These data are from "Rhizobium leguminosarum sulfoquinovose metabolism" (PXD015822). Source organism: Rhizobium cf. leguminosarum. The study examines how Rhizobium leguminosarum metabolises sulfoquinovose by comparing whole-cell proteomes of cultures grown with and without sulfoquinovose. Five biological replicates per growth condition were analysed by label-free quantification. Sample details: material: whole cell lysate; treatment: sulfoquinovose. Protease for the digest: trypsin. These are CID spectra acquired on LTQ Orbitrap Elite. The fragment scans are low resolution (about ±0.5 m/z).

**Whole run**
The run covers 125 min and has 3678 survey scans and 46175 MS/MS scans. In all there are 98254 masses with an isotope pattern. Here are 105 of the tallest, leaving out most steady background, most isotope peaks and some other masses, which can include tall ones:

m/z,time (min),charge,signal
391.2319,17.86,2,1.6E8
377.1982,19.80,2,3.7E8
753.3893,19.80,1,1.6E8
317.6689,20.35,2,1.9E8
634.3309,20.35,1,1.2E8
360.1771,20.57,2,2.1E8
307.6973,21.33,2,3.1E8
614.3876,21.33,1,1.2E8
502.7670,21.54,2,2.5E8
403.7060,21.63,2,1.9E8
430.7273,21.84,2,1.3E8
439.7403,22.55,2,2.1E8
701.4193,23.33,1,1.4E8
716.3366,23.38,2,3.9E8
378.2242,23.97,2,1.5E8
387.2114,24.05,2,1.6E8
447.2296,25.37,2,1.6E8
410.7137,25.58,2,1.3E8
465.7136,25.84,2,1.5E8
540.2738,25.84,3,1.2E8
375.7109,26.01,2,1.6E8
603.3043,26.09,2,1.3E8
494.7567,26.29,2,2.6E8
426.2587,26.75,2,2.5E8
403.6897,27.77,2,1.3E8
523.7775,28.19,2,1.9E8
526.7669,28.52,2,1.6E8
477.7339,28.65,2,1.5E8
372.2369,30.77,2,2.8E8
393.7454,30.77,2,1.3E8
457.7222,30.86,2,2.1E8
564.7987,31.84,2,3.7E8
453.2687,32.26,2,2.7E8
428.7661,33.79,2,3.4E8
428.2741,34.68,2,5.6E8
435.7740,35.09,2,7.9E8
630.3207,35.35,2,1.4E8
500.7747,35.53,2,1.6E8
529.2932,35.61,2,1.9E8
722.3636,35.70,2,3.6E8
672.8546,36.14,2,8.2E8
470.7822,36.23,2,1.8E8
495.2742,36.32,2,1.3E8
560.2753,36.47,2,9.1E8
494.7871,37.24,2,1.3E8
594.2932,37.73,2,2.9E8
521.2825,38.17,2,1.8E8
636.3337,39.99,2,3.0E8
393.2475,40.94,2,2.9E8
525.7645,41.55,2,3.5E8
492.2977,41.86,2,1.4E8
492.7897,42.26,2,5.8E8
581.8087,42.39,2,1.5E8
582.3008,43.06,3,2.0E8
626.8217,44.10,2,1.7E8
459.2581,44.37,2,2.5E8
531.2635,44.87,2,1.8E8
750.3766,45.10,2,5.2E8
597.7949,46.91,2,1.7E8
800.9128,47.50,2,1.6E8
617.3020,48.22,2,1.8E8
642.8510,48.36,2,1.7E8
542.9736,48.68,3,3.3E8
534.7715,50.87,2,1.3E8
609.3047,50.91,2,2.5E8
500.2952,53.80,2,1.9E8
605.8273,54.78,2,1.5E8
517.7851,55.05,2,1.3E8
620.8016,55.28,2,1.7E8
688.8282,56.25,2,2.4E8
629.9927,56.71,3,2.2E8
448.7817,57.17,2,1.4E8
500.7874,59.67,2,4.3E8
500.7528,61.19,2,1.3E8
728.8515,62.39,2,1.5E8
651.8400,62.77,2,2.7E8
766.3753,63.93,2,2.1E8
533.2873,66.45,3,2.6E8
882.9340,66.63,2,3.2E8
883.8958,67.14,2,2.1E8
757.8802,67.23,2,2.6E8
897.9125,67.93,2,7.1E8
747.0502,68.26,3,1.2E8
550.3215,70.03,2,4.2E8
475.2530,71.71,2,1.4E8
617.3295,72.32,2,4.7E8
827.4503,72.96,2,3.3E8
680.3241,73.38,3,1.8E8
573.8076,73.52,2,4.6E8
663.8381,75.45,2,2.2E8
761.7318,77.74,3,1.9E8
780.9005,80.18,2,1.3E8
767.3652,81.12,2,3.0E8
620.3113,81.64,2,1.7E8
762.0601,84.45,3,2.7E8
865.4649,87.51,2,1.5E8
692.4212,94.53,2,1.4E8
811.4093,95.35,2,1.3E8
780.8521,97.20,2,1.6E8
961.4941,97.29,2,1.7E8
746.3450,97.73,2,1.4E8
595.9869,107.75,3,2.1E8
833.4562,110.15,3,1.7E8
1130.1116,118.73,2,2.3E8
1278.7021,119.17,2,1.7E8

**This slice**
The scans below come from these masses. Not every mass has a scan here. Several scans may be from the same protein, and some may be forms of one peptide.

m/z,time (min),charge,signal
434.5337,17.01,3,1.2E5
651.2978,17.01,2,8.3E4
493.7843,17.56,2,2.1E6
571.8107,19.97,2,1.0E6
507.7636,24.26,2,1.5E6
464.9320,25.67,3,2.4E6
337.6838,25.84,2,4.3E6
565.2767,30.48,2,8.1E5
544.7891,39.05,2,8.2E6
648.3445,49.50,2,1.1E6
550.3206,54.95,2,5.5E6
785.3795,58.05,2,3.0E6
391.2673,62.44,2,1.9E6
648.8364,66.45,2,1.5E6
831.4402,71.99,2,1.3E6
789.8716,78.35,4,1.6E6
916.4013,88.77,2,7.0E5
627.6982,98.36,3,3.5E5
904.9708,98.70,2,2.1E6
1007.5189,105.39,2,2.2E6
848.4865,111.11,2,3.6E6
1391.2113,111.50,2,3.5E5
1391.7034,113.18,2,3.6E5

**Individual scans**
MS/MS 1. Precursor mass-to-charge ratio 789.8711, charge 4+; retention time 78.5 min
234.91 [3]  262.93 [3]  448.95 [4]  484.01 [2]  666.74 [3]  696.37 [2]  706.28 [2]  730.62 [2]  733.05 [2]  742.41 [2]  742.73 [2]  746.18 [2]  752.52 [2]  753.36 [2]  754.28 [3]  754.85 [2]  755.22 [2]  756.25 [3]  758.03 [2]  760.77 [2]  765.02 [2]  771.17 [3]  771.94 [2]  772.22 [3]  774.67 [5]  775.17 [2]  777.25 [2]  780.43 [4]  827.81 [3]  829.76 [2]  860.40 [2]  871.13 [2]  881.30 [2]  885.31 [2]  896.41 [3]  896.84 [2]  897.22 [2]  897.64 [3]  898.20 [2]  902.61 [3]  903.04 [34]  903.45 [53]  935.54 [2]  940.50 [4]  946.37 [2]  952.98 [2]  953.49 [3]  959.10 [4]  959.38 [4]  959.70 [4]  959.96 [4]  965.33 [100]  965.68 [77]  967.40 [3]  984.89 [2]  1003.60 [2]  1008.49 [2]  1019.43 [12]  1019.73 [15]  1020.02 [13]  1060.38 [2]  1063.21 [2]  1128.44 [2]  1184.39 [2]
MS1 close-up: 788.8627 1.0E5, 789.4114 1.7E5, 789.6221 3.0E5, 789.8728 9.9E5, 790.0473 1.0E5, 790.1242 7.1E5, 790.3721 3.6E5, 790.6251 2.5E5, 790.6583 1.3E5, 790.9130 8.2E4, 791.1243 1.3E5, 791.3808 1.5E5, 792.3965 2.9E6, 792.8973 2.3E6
Rank 1: VYGEPLIQHLTLDESEYSDPDWDHAAR (prob. 0.80); alternatively VYGEPLIQHLTLDESEYSNPDWDHAAR selected as M+1 (prob. 0.15)
Another sequence also explains some of the peaks.
From: D-hydantoinase/dihydropyrimidinase (hydA, A0A7Y2R986, Rhizobium laguerreae) (or a close relative), if the peptide is right
Marked peaks (best match): [(234.91, "a2"), (262.93, "b2"), (448.95, "b4"), (666.74, "y11++"), (754.28, "b7-H2O"), (772.22, "b7"), (774.67, "y13++"), (903.45, "y23+++"), (953.49, "y16++"), (965.33, "y25+++"), (967.40, "y8"), (1019.43, "b9-H2O"), (1019.73, "y26+++"), (1060.38, "y18++")]

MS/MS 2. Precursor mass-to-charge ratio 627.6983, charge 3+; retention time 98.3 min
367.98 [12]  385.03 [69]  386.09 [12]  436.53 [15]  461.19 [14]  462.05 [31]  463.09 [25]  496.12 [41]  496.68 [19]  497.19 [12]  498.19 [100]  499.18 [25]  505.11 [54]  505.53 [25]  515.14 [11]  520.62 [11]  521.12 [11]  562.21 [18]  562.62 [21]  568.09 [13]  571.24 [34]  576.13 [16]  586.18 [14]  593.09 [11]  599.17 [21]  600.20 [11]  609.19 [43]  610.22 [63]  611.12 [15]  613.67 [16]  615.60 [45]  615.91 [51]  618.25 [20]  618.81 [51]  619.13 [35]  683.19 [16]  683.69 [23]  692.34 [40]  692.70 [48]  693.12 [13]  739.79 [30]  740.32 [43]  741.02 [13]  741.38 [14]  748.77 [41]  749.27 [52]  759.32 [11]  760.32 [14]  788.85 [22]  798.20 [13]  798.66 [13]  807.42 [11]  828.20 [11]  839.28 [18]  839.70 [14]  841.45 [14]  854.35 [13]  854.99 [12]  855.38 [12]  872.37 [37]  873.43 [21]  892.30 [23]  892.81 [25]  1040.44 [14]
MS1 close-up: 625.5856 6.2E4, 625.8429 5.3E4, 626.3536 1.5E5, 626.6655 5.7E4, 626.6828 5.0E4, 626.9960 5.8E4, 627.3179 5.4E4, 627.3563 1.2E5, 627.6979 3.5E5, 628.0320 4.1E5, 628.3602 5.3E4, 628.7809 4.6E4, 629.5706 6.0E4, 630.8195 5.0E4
Rank 1: GKTPFLDLPATLELPLR (prob. 0.99)
From: 5'-methylthioadenosine/S-adenosylhomocysteine nucleosidase (HLI17_08200, A0A7Y2W4K3, Rhizobium laguerreae)
Marked peaks: [(385.03, "y3"), (386.09, "y3 isotope"), (498.19, "y4"), (499.18, "y4 isotope"), (505.11, "y9++"), (520.62, "b10++"), (562.21, "y10++ or b11-H2O++"), (571.24, "b11++"), (619.13, "y11++"), (692.70, "b13++"), (740.32, "y6"), (748.77, "b14++"), (759.32, "b7"), (798.20, "y14++"), (841.45, "y7"), (854.35, "b16++ or b8-H2O"), (872.37, "b8"), (873.43, "b8 isotope"), (1040.44, "b10")]

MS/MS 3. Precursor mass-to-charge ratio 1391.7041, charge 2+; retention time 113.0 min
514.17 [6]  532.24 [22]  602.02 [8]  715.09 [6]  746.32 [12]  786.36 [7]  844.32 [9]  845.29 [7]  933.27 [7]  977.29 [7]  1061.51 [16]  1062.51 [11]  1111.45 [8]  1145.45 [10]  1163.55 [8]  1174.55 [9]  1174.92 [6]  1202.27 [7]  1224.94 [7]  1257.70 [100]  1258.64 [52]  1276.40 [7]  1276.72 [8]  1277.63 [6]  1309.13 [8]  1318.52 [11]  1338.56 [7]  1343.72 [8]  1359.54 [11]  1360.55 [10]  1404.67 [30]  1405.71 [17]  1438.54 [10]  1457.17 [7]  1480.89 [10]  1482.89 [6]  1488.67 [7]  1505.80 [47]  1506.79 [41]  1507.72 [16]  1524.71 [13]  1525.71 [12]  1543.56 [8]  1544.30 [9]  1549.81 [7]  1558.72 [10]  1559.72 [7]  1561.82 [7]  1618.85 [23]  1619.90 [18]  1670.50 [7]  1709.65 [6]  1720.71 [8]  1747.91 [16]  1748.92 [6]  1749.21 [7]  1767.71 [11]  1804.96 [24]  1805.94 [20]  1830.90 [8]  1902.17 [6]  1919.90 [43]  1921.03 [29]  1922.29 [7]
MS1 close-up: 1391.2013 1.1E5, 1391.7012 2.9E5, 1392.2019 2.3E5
Rank 1: GATGFWIEN[Deamidated]GELTFPVSEVTIASNLK selected as M+1 (prob. 0.90)
From: TldD/PmbA family protein (HLI17_30270, A0A7Y2RAP1, Rhizobium laguerreae)
Marked peaks: [(514.17, "y5-H2O"), (532.24, "y5"), (746.32, "y7"), (844.32, "b8-H2O"), (977.29, "b9"), (1061.51, "y10"), (1062.51, "y10 isotope"), (1145.45, "b11-H2O"), (1163.55, "b11"), (1174.55, "y21++"), (1257.70, "y12"), (1258.64, "y12 isotope"), (1276.72, "y23++ or b12"), (1359.54, "b13-H2O"), (1404.67, "y13"), (1405.71, "y13 isotope"), (1488.67, "y14-NH3"), (1505.80, "y14"), (1506.79, "y14 isotope"), (1524.71, "b14"), (1525.71, "b14 isotope"), (1618.85, "y15"), (1619.90, "y15 isotope"), (1720.71, "b16"), (1747.91, "y16"), (1748.92, "y16 isotope"), (1804.96, "y17"), (1805.94, "y17 isotope"), (1919.90, "y18"), (1921.03, "y18 isotope")]

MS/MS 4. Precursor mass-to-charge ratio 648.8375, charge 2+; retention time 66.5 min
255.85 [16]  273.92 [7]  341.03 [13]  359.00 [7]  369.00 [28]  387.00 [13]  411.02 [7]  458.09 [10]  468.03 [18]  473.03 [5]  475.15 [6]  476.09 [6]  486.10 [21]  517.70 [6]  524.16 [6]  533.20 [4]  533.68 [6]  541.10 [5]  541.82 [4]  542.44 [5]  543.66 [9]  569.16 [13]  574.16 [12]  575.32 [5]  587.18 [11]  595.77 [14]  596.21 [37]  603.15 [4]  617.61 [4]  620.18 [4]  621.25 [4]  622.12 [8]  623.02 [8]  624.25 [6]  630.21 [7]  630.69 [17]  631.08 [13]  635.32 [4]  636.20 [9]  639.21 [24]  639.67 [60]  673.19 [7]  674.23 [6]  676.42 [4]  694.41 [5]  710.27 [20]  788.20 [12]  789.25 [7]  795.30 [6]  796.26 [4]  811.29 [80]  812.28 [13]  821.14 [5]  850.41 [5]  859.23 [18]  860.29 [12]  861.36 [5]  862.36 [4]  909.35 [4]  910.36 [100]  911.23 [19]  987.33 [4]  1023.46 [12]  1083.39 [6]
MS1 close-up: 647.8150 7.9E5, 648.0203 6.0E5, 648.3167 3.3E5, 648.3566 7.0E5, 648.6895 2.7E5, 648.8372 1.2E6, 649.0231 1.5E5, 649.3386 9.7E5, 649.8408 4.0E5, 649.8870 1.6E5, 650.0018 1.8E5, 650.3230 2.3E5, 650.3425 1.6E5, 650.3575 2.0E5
Rank 1: N[Deamidated]GTIVTADLTYK (prob. 0.98)
From: D-hydantoinase/dihydropyrimidinase (hydA, A0A7Y2R986, Rhizobium laguerreae)
Marked peaks: [(255.85, "b3-H2O"), (273.92, "b3"), (359.00, "a4"), (369.00, "b4-H2O"), (387.00, "b4"), (411.02, "y3"), (458.09, "a5"), (468.03, "b5-H2O"), (486.10, "b5"), (524.16, "y4"), (569.16, "b6-H2O"), (587.18, "b6"), (621.25, "y5-H2O"), (622.12, "y5-NH3"), (630.21, "a7"), (639.21, "y5"), (639.67, "precursor-H2O++"), (710.27, "y6"), (811.29, "y7"), (812.28, "y7 isotope"), (910.36, "y8"), (911.23, "y8 isotope"), (987.33, "b10"), (1023.46, "y9")]

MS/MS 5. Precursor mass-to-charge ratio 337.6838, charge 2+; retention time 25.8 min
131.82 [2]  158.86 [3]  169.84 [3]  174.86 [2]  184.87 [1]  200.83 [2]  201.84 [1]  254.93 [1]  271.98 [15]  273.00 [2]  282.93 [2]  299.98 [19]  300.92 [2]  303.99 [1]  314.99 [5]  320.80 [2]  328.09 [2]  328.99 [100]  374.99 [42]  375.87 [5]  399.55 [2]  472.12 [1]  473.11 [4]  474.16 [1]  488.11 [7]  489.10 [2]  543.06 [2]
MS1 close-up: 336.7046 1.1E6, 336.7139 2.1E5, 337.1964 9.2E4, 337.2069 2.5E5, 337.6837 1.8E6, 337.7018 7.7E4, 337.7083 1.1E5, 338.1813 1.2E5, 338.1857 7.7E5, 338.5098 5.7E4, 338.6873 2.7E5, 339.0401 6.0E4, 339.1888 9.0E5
Rank 1: no confident match

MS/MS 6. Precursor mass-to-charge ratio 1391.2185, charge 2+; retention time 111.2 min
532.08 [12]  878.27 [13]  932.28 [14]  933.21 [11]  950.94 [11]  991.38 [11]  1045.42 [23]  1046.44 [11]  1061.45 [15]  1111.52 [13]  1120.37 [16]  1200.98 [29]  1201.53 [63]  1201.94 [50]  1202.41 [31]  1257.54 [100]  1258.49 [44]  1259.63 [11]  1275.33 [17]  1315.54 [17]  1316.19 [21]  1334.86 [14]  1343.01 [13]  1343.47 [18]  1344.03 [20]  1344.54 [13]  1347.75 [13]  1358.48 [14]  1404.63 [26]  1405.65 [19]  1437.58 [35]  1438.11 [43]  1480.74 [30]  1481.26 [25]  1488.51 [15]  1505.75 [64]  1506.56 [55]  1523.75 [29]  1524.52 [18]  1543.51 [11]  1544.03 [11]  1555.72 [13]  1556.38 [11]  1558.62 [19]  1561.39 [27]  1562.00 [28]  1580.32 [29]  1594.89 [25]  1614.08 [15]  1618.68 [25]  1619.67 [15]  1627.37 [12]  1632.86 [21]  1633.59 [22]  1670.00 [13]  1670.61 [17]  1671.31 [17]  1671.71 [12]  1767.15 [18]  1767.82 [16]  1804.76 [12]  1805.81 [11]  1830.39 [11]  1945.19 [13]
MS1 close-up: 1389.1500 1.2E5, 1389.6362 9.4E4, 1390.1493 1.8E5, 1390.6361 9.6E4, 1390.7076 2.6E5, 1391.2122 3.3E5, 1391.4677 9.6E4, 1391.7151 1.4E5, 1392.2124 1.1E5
Rank 1: GATGFWIENGELTFPVSEVTIASNLK selected as M+1 (prob. 0.65); alternatively GATGFWIEN[Deamidated]GELTFPVSEVTIASNLK (prob. 0.10); alternatively other (prob. 0.25)
A deamidated peptide is hard to tell from a heavier isotope of the unmodified one.
From: TldD/PmbA family protein (HLI17_30270, A0A7Y2RAP1, Rhizobium laguerreae), if the peptide is right
Marked peaks (best match): [(532.08, "y5"), (1061.45, "y10"), (1257.54, "y12"), (1258.49, "y12 isotope"), (1275.33, "b12"), (1358.48, "b13-H2O"), (1404.63, "y13"), (1405.65, "y13 isotope"), (1505.75, "y14"), (1506.56, "y14 isotope"), (1618.68, "y15"), (1619.67, "y15 isotope"), (1804.76, "y17"), (1805.81, "y17 isotope")]

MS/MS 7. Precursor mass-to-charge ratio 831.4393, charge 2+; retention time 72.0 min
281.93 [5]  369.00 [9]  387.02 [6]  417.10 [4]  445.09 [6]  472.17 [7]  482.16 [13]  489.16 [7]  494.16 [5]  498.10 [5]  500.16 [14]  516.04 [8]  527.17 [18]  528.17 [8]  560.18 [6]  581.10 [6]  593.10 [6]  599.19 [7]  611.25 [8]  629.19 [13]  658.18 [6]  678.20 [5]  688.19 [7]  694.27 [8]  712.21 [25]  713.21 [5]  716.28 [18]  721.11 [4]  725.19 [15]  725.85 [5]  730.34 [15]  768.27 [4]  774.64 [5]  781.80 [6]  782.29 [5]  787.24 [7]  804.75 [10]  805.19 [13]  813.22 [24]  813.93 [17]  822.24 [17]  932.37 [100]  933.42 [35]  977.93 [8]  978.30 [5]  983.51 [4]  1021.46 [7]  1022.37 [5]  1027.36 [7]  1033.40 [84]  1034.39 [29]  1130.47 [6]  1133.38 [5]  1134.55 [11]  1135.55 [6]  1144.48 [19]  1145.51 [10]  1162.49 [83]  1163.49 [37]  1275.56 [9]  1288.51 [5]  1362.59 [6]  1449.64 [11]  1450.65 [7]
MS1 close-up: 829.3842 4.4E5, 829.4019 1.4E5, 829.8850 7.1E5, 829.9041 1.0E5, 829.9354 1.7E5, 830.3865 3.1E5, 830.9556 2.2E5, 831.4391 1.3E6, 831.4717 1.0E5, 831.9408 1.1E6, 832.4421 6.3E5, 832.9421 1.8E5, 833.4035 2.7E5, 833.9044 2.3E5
Rank 1: no confident match

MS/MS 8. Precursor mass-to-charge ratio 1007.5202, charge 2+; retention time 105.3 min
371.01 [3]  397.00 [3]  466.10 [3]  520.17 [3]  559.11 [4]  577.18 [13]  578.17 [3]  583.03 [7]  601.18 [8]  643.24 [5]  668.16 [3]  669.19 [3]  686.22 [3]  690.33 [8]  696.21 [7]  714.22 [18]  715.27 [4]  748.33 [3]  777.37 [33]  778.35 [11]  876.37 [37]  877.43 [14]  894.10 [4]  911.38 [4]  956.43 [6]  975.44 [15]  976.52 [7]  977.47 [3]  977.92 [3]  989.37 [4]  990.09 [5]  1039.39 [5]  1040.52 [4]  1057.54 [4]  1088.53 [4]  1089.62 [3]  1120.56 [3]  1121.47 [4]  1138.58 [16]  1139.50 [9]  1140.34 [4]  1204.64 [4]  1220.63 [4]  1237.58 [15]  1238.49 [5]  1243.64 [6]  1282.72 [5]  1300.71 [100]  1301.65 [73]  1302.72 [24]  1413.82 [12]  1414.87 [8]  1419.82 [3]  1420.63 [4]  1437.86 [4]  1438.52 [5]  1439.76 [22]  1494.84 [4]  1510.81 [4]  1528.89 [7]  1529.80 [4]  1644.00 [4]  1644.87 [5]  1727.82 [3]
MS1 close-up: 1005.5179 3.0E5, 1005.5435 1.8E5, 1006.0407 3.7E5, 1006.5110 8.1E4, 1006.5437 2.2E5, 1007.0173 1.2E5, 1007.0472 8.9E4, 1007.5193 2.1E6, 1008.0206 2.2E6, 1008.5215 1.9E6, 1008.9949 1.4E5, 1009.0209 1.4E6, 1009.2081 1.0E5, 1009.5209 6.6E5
Rank 1: LDAADDLPDLVVSLGSAGSAK (prob. 0.99)
From: 5'-methylthioadenosine/S-adenosylhomocysteine nucleosidase (HLI17_08200, A0A7Y2W4K3, Rhizobium laguerreae)
Marked peaks: [(371.01, "b4"), (520.17, "y6"), (577.18, "y7"), (578.17, "y7 isotope"), (601.18, "b6"), (686.22, "a7"), (690.33, "y8"), (696.21, "b7-H2O"), (714.22, "b7"), (715.27, "b7 isotope"), (777.37, "y9"), (778.35, "y9 isotope"), (876.37, "y10"), (877.43, "y10 isotope"), (975.44, "y11"), (976.52, "y11 isotope"), (1039.39, "b10"), (1040.52, "b10 isotope"), (1088.53, "y12"), (1089.62, "y12 isotope"), (1120.56, "b11-H2O"), (1138.58, "b11"), (1139.50, "b11 isotope"), (1237.58, "b12"), (1238.49, "b12 isotope"), (1282.72, "y14-H2O"), (1300.71, "y14"), (1301.65, "y14 isotope"), (1413.82, "y15"), (1414.87, "y15 isotope"), (1419.82, "b14-H2O"), (1437.86, "b14"), (1494.84, "b15"), (1510.81, "y16-H2O"), (1528.89, "y16"), (1529.80, "y16 isotope"), (1644.00, "y17")]

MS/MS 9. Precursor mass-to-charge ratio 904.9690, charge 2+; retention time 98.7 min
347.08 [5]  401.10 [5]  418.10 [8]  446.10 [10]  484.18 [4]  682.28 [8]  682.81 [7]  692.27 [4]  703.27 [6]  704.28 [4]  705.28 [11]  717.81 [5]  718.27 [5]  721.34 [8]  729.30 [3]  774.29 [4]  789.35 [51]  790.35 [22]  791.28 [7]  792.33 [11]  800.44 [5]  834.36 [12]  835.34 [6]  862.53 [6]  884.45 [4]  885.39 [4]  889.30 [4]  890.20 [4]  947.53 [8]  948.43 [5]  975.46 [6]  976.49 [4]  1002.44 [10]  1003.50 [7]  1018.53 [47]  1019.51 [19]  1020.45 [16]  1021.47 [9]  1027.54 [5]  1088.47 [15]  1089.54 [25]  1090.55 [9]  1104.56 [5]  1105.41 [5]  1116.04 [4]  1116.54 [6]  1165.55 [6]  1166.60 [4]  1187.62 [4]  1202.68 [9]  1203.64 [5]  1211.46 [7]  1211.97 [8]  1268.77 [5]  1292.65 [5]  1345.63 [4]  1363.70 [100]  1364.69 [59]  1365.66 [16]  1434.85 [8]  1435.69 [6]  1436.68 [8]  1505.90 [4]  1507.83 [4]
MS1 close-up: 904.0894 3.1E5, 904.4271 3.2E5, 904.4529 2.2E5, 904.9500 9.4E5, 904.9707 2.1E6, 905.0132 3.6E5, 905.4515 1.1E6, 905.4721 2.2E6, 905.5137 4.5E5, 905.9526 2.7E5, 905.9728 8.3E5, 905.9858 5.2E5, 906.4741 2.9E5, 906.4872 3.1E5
Rank 1: FGVAAPTFAIEGMTLAGR (prob. 0.99)
From: TldD/PmbA family protein (HLI17_30270, A0A7Y2RAP1, Rhizobium laguerreae)
Marked peaks: [(347.08, "a4"), (418.10, "a5"), (446.10, "b5"), (705.28, "y7"), (834.36, "y8"), (835.34, "y8 isotope"), (862.53, "b9"), (975.46, "b10"), (976.49, "b10 isotope"), (1018.53, "y10"), (1019.51, "y10 isotope"), (1104.56, "b11"), (1105.41, "b11 isotope"), (1165.55, "y11"), (1166.60, "y11 isotope"), (1292.65, "b13"), (1345.63, "y13-H2O"), (1363.70, "y13"), (1364.69, "y13 isotope"), (1434.85, "y14"), (1435.69, "y14 isotope"), (1505.90, "y15")]

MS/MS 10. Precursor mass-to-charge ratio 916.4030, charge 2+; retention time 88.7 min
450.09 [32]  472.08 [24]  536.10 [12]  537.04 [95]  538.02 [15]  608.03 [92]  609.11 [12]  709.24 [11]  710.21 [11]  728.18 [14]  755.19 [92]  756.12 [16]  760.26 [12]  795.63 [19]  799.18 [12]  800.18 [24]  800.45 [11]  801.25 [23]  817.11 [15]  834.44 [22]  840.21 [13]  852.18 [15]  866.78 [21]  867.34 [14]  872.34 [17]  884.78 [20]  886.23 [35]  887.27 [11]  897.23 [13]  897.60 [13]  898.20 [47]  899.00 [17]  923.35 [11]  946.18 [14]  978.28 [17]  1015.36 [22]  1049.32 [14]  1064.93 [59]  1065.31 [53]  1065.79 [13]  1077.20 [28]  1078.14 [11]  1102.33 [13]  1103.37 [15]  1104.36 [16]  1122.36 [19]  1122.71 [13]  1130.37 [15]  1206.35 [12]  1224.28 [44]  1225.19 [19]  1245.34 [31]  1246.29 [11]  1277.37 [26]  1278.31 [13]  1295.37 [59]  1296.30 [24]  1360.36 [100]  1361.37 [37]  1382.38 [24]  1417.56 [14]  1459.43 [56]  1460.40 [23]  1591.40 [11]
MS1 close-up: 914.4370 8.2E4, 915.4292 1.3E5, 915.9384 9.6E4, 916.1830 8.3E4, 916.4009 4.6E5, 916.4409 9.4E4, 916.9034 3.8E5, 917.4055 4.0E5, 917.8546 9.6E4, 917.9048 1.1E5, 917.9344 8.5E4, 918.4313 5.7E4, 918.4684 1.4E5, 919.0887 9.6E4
Rank 1: GALMVDDDEMFASFQR (prob. 0.99)
From: D-hydantoinase/dihydropyrimidinase (hydA, A0A7Y2R986, Rhizobium laguerreae)
Marked peaks: [(450.09, "y3"), (472.08, "b5"), (537.04, "y4"), (538.02, "y4 isotope"), (608.03, "y5"), (609.11, "y5 isotope"), (755.19, "y6"), (756.12, "y6 isotope"), (795.63, "y13++"), (799.18, "b8-H2O"), (817.11, "b8"), (852.18, "y14++"), (886.23, "y7"), (887.27, "y7 isotope"), (946.18, "b9"), (1015.36, "y8"), (1077.20, "b10"), (1078.14, "b10 isotope"), (1130.37, "y9"), (1206.35, "b11-H2O"), (1224.28, "b11"), (1225.19, "b11 isotope"), (1245.34, "y10"), (1246.29, "y10 isotope"), (1277.37, "b12-H2O"), (1278.31, "b12-H2O isotope"), (1295.37, "b12"), (1296.30, "b12 isotope"), (1360.36, "y11"), (1361.37, "y11 isotope"), (1382.38, "b13"), (1459.43, "y12"), (1460.40, "y12 isotope")]

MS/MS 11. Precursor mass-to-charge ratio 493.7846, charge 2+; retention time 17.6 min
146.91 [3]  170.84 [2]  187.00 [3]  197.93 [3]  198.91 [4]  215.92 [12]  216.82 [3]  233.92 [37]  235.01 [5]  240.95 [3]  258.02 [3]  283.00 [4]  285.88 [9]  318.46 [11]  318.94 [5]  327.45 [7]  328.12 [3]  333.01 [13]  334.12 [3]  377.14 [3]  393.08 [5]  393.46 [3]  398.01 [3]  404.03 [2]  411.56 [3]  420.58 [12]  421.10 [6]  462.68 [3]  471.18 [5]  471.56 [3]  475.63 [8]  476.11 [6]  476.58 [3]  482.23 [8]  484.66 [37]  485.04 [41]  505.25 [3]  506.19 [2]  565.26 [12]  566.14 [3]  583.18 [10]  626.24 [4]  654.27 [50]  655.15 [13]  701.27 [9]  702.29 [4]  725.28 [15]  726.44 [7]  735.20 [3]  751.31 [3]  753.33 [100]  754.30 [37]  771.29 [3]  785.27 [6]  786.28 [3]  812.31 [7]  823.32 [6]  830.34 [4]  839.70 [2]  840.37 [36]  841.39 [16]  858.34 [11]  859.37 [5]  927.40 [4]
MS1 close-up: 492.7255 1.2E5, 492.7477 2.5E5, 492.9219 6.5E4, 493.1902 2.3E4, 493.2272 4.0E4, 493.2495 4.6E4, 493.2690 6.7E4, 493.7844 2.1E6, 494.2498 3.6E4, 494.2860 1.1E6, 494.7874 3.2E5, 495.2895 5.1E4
Rank 1: REPVTAVSK (prob. 0.99)
From: D-hydantoinase/dihydropyrimidinase (hydA, A0A7Y2R986, Rhizobium laguerreae)
Marked peaks: [(146.91, "y1"), (215.92, "y2-H2O"), (233.92, "y2"), (258.02, "a2"), (285.88, "b2"), (333.01, "y3"), (404.03, "y4"), (420.58, "b8++"), (482.23, "b4"), (485.04, "precursor-H2O++"), (505.25, "y5"), (565.26, "b5-H2O"), (583.18, "b5"), (626.24, "a6"), (654.27, "b6"), (655.15, "b6 isotope"), (701.27, "y7"), (702.29, "y7 isotope"), (725.28, "a7"), (735.20, "b7-H2O"), (753.33, "b7"), (754.30, "b7 isotope"), (823.32, "b8-NH3"), (830.34, "y8"), (840.37, "b8"), (841.39, "b8 isotope")]

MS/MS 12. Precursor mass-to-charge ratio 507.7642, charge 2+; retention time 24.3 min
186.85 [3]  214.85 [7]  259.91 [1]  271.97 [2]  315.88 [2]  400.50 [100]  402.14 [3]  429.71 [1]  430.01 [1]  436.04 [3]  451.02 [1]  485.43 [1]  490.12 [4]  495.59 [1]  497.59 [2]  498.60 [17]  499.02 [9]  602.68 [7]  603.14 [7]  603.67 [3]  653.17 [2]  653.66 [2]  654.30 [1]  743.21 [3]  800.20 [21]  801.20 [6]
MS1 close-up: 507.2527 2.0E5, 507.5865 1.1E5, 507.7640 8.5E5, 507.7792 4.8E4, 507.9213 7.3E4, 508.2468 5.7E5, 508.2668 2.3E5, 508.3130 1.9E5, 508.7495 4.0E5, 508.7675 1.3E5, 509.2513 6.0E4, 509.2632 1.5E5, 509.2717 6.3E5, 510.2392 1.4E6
Rank 1: LTPANDIDR (prob. 0.75); alternatively other (prob. 0.25)
From: TldD/PmbA family protein (HLI17_30270, A0A7Y2RAP1, Rhizobium laguerreae), if the peptide is right
Marked peaks: [(186.85, "a2"), (214.85, "b2"), (400.50, "y7++"), (498.60, "precursor-H2O++"), (800.20, "y7"), (801.20, "y7 isotope")]

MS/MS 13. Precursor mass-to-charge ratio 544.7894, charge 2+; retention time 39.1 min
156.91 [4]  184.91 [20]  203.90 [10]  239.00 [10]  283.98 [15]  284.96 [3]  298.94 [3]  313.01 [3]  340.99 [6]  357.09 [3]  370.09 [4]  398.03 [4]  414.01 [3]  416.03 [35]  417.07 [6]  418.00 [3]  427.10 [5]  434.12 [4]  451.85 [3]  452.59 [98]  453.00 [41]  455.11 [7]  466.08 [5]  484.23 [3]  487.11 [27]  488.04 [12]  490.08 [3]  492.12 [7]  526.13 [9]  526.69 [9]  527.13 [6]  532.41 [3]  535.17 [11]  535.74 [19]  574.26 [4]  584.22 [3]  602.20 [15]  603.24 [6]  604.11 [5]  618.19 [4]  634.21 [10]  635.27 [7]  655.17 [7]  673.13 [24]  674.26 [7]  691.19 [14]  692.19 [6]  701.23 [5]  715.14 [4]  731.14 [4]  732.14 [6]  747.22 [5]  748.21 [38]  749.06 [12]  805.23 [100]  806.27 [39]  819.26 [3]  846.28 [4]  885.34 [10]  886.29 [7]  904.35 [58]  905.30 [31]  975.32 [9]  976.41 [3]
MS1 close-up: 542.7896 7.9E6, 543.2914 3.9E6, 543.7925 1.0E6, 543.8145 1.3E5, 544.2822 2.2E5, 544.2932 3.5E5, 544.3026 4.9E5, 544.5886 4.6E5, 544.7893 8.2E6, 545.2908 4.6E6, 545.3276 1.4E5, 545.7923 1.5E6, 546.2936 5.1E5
Rank 1: not identified

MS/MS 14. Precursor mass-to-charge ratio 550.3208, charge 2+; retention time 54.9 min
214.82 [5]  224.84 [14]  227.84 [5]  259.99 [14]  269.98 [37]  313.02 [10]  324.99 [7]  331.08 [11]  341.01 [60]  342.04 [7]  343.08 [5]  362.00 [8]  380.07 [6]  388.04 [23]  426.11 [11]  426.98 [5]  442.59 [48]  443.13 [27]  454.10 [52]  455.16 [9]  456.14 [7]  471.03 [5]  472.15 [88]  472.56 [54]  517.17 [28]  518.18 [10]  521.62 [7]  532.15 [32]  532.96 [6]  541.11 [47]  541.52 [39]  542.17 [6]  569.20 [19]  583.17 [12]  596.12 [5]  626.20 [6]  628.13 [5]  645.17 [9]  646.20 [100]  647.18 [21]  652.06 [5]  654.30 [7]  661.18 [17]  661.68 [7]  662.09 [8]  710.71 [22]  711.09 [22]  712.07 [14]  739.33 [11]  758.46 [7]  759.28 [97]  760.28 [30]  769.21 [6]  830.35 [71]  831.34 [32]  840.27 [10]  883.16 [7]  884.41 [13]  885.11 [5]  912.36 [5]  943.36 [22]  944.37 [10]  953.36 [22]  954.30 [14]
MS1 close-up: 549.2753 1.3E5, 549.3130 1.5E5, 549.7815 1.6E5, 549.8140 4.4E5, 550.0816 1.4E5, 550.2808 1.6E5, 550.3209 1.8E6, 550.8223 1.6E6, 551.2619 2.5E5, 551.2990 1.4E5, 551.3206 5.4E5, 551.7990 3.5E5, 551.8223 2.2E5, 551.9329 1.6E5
Rank 1: GVLAIEEGAIK (prob. 0.99)
From: D-hydantoinase/dihydropyrimidinase (hydA, A0A7Y2R986, Rhizobium laguerreae)
Marked peaks: [(259.99, "y2"), (269.98, "b3"), (313.02, "a4 or y3-H2O"), (331.08, "y3"), (341.01, "b4"), (380.07, "y7++"), (388.04, "y4"), (426.11, "a5"), (454.10, "b5"), (455.16, "b5 isotope"), (472.15, "y9++"), (517.17, "y5"), (518.18, "y5 isotope"), (521.62, "y10++"), (541.11, "precursor-H2O++"), (583.17, "b6"), (628.13, "y6-H2O"), (646.20, "y6"), (647.18, "y6 isotope"), (759.28, "y7"), (760.28, "y7 isotope"), (769.21, "b8"), (830.35, "y8"), (831.34, "y8 isotope"), (840.27, "b9"), (943.36, "y9"), (944.37, "y9 isotope"), (953.36, "b10"), (954.30, "b10 isotope")]

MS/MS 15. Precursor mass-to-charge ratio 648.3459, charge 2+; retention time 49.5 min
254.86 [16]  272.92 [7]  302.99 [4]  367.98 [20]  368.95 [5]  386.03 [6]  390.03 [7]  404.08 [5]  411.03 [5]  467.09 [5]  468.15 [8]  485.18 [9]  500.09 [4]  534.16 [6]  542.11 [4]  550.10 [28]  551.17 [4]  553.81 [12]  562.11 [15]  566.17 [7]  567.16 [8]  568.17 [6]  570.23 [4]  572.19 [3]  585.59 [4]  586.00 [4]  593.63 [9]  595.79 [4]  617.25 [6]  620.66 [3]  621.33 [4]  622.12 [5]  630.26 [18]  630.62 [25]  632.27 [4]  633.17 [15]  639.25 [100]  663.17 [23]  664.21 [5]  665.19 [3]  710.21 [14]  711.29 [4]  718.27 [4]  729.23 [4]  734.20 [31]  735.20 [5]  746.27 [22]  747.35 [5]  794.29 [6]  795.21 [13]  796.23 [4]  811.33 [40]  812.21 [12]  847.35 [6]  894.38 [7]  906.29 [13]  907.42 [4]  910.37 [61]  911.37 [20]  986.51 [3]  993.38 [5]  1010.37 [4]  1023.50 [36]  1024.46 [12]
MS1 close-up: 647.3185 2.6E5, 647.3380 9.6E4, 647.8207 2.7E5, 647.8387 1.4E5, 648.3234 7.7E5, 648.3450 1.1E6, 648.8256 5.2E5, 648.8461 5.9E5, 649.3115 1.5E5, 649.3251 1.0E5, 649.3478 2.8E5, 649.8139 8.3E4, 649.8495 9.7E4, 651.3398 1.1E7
Relative to scan 4, the neutral mass is about 0.98 Da lighter. The peaks in common include scan 4's y3, y6, y7, y8 and y9.
Rank 1: NGTIVTADLTYK (prob. 0.95)
From: D-hydantoinase/dihydropyrimidinase (hydA, A0A7Y2R986, Rhizobium laguerreae)
Marked peaks: [(367.98, "b4-H2O"), (368.95, "b4-H2O isotope"), (386.03, "b4"), (411.03, "y3"), (467.09, "b5-H2O"), (468.15, "b5-NH3"), (485.18, "b5"), (553.81, "y10-H2O++"), (621.33, "y5-H2O"), (710.21, "y6"), (711.29, "y6 isotope"), (794.29, "y7-NH3"), (811.33, "y7"), (812.21, "y7 isotope"), (910.37, "y8"), (911.37, "y8 isotope"), (986.51, "b10"), (1023.50, "y9"), (1024.46, "y9 isotope")]

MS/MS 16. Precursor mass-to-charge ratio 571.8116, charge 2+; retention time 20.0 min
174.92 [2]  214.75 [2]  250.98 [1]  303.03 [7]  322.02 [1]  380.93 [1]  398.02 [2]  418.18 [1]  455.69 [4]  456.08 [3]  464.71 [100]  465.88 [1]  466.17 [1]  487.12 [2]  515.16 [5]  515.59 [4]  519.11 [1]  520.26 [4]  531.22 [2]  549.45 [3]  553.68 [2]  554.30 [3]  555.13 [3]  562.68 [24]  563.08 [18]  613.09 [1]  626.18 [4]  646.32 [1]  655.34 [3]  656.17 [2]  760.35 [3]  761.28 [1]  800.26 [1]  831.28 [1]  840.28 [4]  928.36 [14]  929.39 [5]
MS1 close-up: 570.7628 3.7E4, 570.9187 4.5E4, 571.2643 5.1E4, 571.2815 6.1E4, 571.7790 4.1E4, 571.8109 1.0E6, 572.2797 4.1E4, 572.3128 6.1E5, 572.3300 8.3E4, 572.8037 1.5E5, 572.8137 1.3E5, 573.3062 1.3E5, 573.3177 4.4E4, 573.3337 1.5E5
Rank 1: LTPANDIDRK (prob. 0.99)
From: TldD/PmbA family protein (HLI17_30270, A0A7Y2RAP1, Rhizobium laguerreae)
Marked peaks: [(303.03, "y2"), (418.18, "y3"), (455.69, "y8-H2O++"), (464.71, "y8++"), (515.16, "y9++"), (531.22, "y4"), (562.68, "precursor-H2O++"), (760.35, "y6"), (761.28, "y6 isotope"), (840.28, "b8"), (928.36, "y8"), (929.39, "y8 isotope")]

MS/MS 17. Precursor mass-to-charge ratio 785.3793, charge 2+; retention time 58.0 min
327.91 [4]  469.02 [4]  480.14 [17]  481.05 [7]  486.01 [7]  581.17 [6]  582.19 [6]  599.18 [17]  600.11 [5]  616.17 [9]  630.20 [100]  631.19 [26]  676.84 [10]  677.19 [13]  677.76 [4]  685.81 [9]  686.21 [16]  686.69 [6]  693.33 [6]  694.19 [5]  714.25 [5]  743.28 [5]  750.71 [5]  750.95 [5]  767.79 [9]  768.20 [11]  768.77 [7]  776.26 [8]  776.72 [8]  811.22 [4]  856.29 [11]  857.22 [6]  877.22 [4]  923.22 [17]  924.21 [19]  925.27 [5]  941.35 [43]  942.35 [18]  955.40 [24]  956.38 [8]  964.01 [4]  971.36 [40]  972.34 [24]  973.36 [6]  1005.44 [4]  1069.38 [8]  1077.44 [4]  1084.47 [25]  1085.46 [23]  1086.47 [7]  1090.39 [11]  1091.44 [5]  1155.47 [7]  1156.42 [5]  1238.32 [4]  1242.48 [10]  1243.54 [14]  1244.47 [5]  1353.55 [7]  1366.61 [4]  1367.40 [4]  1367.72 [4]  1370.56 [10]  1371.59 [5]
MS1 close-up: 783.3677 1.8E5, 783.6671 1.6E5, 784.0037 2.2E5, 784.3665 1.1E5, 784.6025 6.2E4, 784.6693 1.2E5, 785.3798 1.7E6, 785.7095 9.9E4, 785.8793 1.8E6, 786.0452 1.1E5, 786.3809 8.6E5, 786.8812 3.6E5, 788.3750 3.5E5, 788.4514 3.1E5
Rank 1: AQQSAIDYNVFEGK (prob. 0.99)
From: D-hydantoinase/dihydropyrimidinase (hydA, A0A7Y2R986, Rhizobium laguerreae)
Marked peaks: [(469.02, "b5-NH3"), (480.14, "y4"), (481.05, "y4 isotope"), (581.17, "b6-H2O"), (582.19, "b6-NH3"), (599.18, "b6"), (600.11, "b6 isotope"), (676.84, "y12-H2O++"), (685.81, "y12++"), (693.33, "y6"), (714.25, "b7"), (776.26, "precursor-H2O++"), (856.29, "y7"), (857.22, "y7 isotope"), (877.22, "b8"), (971.36, "y8"), (972.34, "y8 isotope"), (1084.47, "y9"), (1090.39, "b10"), (1091.44, "b10 isotope"), (1155.47, "y10"), (1156.42, "y10 isotope"), (1242.48, "y11"), (1353.55, "y12-NH3"), (1366.61, "b12"), (1370.56, "y12"), (1371.59, "y12 isotope")]

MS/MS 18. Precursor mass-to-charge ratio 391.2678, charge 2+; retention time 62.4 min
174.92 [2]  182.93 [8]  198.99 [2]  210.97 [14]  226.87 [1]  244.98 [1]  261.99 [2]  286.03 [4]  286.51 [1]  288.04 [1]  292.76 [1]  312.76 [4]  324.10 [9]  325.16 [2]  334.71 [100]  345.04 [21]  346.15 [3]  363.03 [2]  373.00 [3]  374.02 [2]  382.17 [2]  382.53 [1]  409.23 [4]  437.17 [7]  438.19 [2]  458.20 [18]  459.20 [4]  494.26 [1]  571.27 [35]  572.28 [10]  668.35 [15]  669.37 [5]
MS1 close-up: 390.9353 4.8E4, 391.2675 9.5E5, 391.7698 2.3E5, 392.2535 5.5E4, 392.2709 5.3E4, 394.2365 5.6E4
Rank 1: LPLIGLR (prob. 0.99)
From: 5'-methylthioadenosine/S-adenosylhomocysteine nucleosidase (HLI17_08200, A0A7Y2W4K3, Rhizobium laguerreae)
Marked peaks: [(174.92, "y1"), (182.93, "a2"), (210.97, "b2"), (286.03, "y5++"), (288.04, "y2"), (324.10, "b3"), (334.71, "y6++"), (345.04, "y3"), (409.23, "a4"), (437.17, "b4"), (438.19, "b4 isotope"), (458.20, "y4"), (459.20, "y4 isotope"), (494.26, "b5"), (571.27, "y5"), (572.28, "y5 isotope"), (668.35, "y6"), (669.37, "y6 isotope")]

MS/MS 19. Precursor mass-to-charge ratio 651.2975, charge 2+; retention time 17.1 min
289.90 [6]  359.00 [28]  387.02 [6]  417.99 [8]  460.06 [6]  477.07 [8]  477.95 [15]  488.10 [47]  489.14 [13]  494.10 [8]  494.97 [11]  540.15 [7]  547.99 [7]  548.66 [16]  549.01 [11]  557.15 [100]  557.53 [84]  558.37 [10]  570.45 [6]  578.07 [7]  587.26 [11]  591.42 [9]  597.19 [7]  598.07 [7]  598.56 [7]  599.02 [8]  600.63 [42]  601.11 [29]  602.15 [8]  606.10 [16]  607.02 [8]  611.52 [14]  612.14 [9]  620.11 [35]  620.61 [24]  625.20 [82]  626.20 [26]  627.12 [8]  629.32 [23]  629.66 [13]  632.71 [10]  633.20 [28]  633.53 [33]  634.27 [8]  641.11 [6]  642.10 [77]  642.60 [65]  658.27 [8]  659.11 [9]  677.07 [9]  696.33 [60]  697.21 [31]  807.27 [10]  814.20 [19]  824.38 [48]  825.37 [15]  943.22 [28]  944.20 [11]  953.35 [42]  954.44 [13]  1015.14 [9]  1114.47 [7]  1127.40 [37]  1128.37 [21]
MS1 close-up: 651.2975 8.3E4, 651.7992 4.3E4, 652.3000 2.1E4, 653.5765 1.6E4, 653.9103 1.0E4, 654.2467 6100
Rank 1: TSC[Carbamidomethyl]EQAHEAIR (prob. 0.99)
From: D-hydantoinase/dihydropyrimidinase (hydA, A0A7Y2R986, Rhizobium laguerreae)
Marked peaks: [(359.00, "y3"), (460.06, "b4-H2O"), (477.07, "y8++"), (477.95, "b4"), (488.10, "y4"), (489.14, "y4 isotope"), (557.15, "y9++"), (578.07, "a5"), (600.63, "y10++"), (606.10, "b5"), (607.02, "b5 isotope"), (625.20, "y5"), (626.20, "y5 isotope"), (642.10, "precursor-H2O++"), (659.11, "b6-H2O"), (677.07, "b6"), (696.33, "y6"), (697.21, "y6 isotope"), (807.27, "y7-NH3"), (814.20, "b7"), (824.38, "y7"), (825.37, "y7 isotope"), (943.22, "b8"), (944.20, "b8 isotope"), (953.35, "y8"), (954.44, "y8 isotope"), (1127.40, "b10"), (1128.37, "b10 isotope")]

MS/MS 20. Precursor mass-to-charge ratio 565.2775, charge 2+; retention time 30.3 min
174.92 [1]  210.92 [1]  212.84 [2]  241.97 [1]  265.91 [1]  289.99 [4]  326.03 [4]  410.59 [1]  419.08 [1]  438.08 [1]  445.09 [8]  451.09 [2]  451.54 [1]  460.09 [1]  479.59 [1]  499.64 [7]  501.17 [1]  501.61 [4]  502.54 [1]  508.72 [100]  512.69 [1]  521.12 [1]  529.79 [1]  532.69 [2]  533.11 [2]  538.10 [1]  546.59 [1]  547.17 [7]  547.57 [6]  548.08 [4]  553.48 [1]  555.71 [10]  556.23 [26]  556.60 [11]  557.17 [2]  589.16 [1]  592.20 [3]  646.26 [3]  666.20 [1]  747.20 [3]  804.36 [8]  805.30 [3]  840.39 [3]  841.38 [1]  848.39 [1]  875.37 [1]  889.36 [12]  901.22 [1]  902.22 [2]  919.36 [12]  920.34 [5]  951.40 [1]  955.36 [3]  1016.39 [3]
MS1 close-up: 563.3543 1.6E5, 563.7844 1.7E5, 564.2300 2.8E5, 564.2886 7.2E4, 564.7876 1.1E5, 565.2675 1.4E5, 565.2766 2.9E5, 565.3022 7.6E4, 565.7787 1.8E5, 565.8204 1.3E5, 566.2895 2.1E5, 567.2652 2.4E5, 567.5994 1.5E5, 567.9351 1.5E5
Rank 1: IPN[Deamidated]GTGGLEDR (prob. 0.99)
From: D-hydantoinase/dihydropyrimidinase (hydA, A0A7Y2R986, Rhizobium laguerreae)
Marked peaks: [(289.99, "y2"), (326.03, "b3"), (499.64, "y10-H2O++"), (508.72, "y10++"), (556.23, "precursor-H2O++"), (646.26, "y6"), (747.20, "y7"), (804.36, "y8"), (805.30, "y8 isotope"), (840.39, "b9"), (841.38, "b9 isotope"), (919.36, "y9"), (920.34, "y9 isotope"), (955.36, "b10"), (1016.39, "y10")]

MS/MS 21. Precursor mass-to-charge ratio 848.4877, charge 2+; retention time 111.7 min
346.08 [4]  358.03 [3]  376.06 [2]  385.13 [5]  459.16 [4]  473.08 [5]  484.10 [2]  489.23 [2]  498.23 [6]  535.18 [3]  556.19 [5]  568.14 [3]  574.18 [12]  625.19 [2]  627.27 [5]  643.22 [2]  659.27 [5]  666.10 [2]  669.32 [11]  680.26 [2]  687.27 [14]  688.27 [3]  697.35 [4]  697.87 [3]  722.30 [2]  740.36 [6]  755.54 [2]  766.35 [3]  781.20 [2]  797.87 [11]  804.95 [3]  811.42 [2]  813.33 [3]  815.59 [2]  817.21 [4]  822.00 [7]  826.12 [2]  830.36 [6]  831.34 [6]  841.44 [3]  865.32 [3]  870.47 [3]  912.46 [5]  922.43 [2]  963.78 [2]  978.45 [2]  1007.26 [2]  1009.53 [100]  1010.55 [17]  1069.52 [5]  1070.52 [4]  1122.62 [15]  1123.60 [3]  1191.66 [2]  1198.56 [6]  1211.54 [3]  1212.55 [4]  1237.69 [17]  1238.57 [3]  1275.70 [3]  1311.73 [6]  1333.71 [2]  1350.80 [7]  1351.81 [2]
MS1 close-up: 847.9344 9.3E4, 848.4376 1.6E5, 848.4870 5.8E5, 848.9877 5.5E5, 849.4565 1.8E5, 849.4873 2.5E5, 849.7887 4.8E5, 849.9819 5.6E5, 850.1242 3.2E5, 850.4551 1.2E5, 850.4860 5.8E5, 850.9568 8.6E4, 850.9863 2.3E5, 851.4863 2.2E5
Against scan 2, this peptide measures about 185.11 Da lighter. Recurring here: that scan's y3, y4, y6, y7 and y14++. Moved by the same mass: that scan's b7 to 574.18 (b5 here), b8 to 687.27 (b6 here).
Rank 1: TPFLDLPATLELPLR (prob. 0.99)
From: 5'-methylthioadenosine/S-adenosylhomocysteine nucleosidase (HLI17_08200, A0A7Y2W4K3, Rhizobium laguerreae)
Marked peaks: [(346.08, "b3"), (385.13, "y3"), (459.16, "b4"), (498.23, "y4"), (556.19, "b5-H2O"), (574.18, "b5"), (627.27, "y5"), (659.27, "a6"), (669.32, "b6-H2O"), (687.27, "b6"), (688.27, "b6 isotope"), (722.30, "y6-H2O"), (740.36, "y6"), (766.35, "b7-H2O"), (797.87, "y14++"), (841.44, "y7"), (912.46, "y8"), (1009.53, "y9"), (1010.55, "y9 isotope"), (1069.52, "b10"), (1070.52, "b10 isotope"), (1122.62, "y10"), (1123.60, "y10 isotope"), (1198.56, "b11"), (1237.69, "y11"), (1238.57, "y11 isotope"), (1311.73, "b12"), (1333.71, "y12-NH3"), (1350.80, "y12"), (1351.81, "y12 isotope")]

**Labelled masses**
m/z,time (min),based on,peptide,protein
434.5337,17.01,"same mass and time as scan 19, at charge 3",TSC[Carbamidomethyl]EQAHEAIR,hydA
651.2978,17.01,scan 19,TSC[Carbamidomethyl]EQAHEAIR,hydA
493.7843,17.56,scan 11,REPVTAVSK,hydA
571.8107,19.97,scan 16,LTPANDIDRK,TldD/PmbA family protein (A0A7Y2RAP1)
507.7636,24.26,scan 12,LTPANDIDR (uncertain),"TldD/PmbA family protein (A0A7Y2RAP1), if the peptide is right"
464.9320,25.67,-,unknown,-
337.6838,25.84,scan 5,unknown,-
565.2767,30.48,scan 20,IPN[Deamidated]GTGGLEDR,hydA
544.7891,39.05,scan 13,unknown,-
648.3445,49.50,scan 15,NGTIVTADLTYK,hydA
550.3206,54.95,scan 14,GVLAIEEGAIK,hydA
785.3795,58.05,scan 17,AQQSAIDYNVFEGK,hydA
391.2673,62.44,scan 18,LPLIGLR,5'-methylthioadenosine/S-adenosylhomocysteine nucleosidase (A0A7Y2W4K3)
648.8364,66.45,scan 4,N[Deamidated]GTIVTADLTYK,hydA
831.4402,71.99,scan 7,unknown,-
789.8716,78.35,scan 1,VYGEPLIQHLTLDESEYSDPDWDHAAR (uncertain),"hydA (or a close relative), if the peptide is right"
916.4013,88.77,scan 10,GALMVDDDEMFASFQR,hydA
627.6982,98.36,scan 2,GKTPFLDLPATLELPLR,5'-methylthioadenosine/S-adenosylhomocysteine nucleosidase (A0A7Y2W4K3)
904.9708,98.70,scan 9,FGVAAPTFAIEGMTLAGR,TldD/PmbA family protein (A0A7Y2RAP1)
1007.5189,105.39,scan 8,LDAADDLPDLVVSLGSAGSAK,5'-methylthioadenosine/S-adenosylhomocysteine nucleosidase (A0A7Y2W4K3)
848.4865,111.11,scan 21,TPFLDLPATLELPLR,5'-methylthioadenosine/S-adenosylhomocysteine nucleosidase (A0A7Y2W4K3)
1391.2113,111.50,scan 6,GATGFWIENGELTFPVSEVTIASNLK selected as M+1 (uncertain),"TldD/PmbA family protein (A0A7Y2RAP1), if the peptide is right"
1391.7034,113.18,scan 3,GATGFWIEN[Deamidated]GELTFPVSEVTIASNLK selected as M+1,TldD/PmbA family protein (A0A7Y2RAP1)

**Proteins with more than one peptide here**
- Scans 2, 8, 18 and 21: 4 peptides of 5'-methylthioadenosine/S-adenosylhomocysteine nucleosidase (HLI17_08200, A0A7Y2W4K3, Rhizobium laguerreae). These scans cover residues 54-74, 101-117 and 162-168 of its 212 residues.
- Scans 3, 9 and 16: 3 peptides of TldD/PmbA family protein (HLI17_30270, A0A7Y2RAP1, Rhizobium laguerreae). These scans cover residues 390-415 and 421-448 of its 448 residues. Scans 6 and 12 may belong here too.
- Scans 4, 10, 11, 14, 15, 17, 19 and 20: 7 peptides of D-hydantoinase/dihydropyrimidinase (hydA, A0A7Y2R986, Rhizobium laguerreae). These scans cover residues 7-18, 154-169, 237-247, 332-342, 405-418, 431-441 and 452-460 of its 484 residues. Scan 1 may belong here too.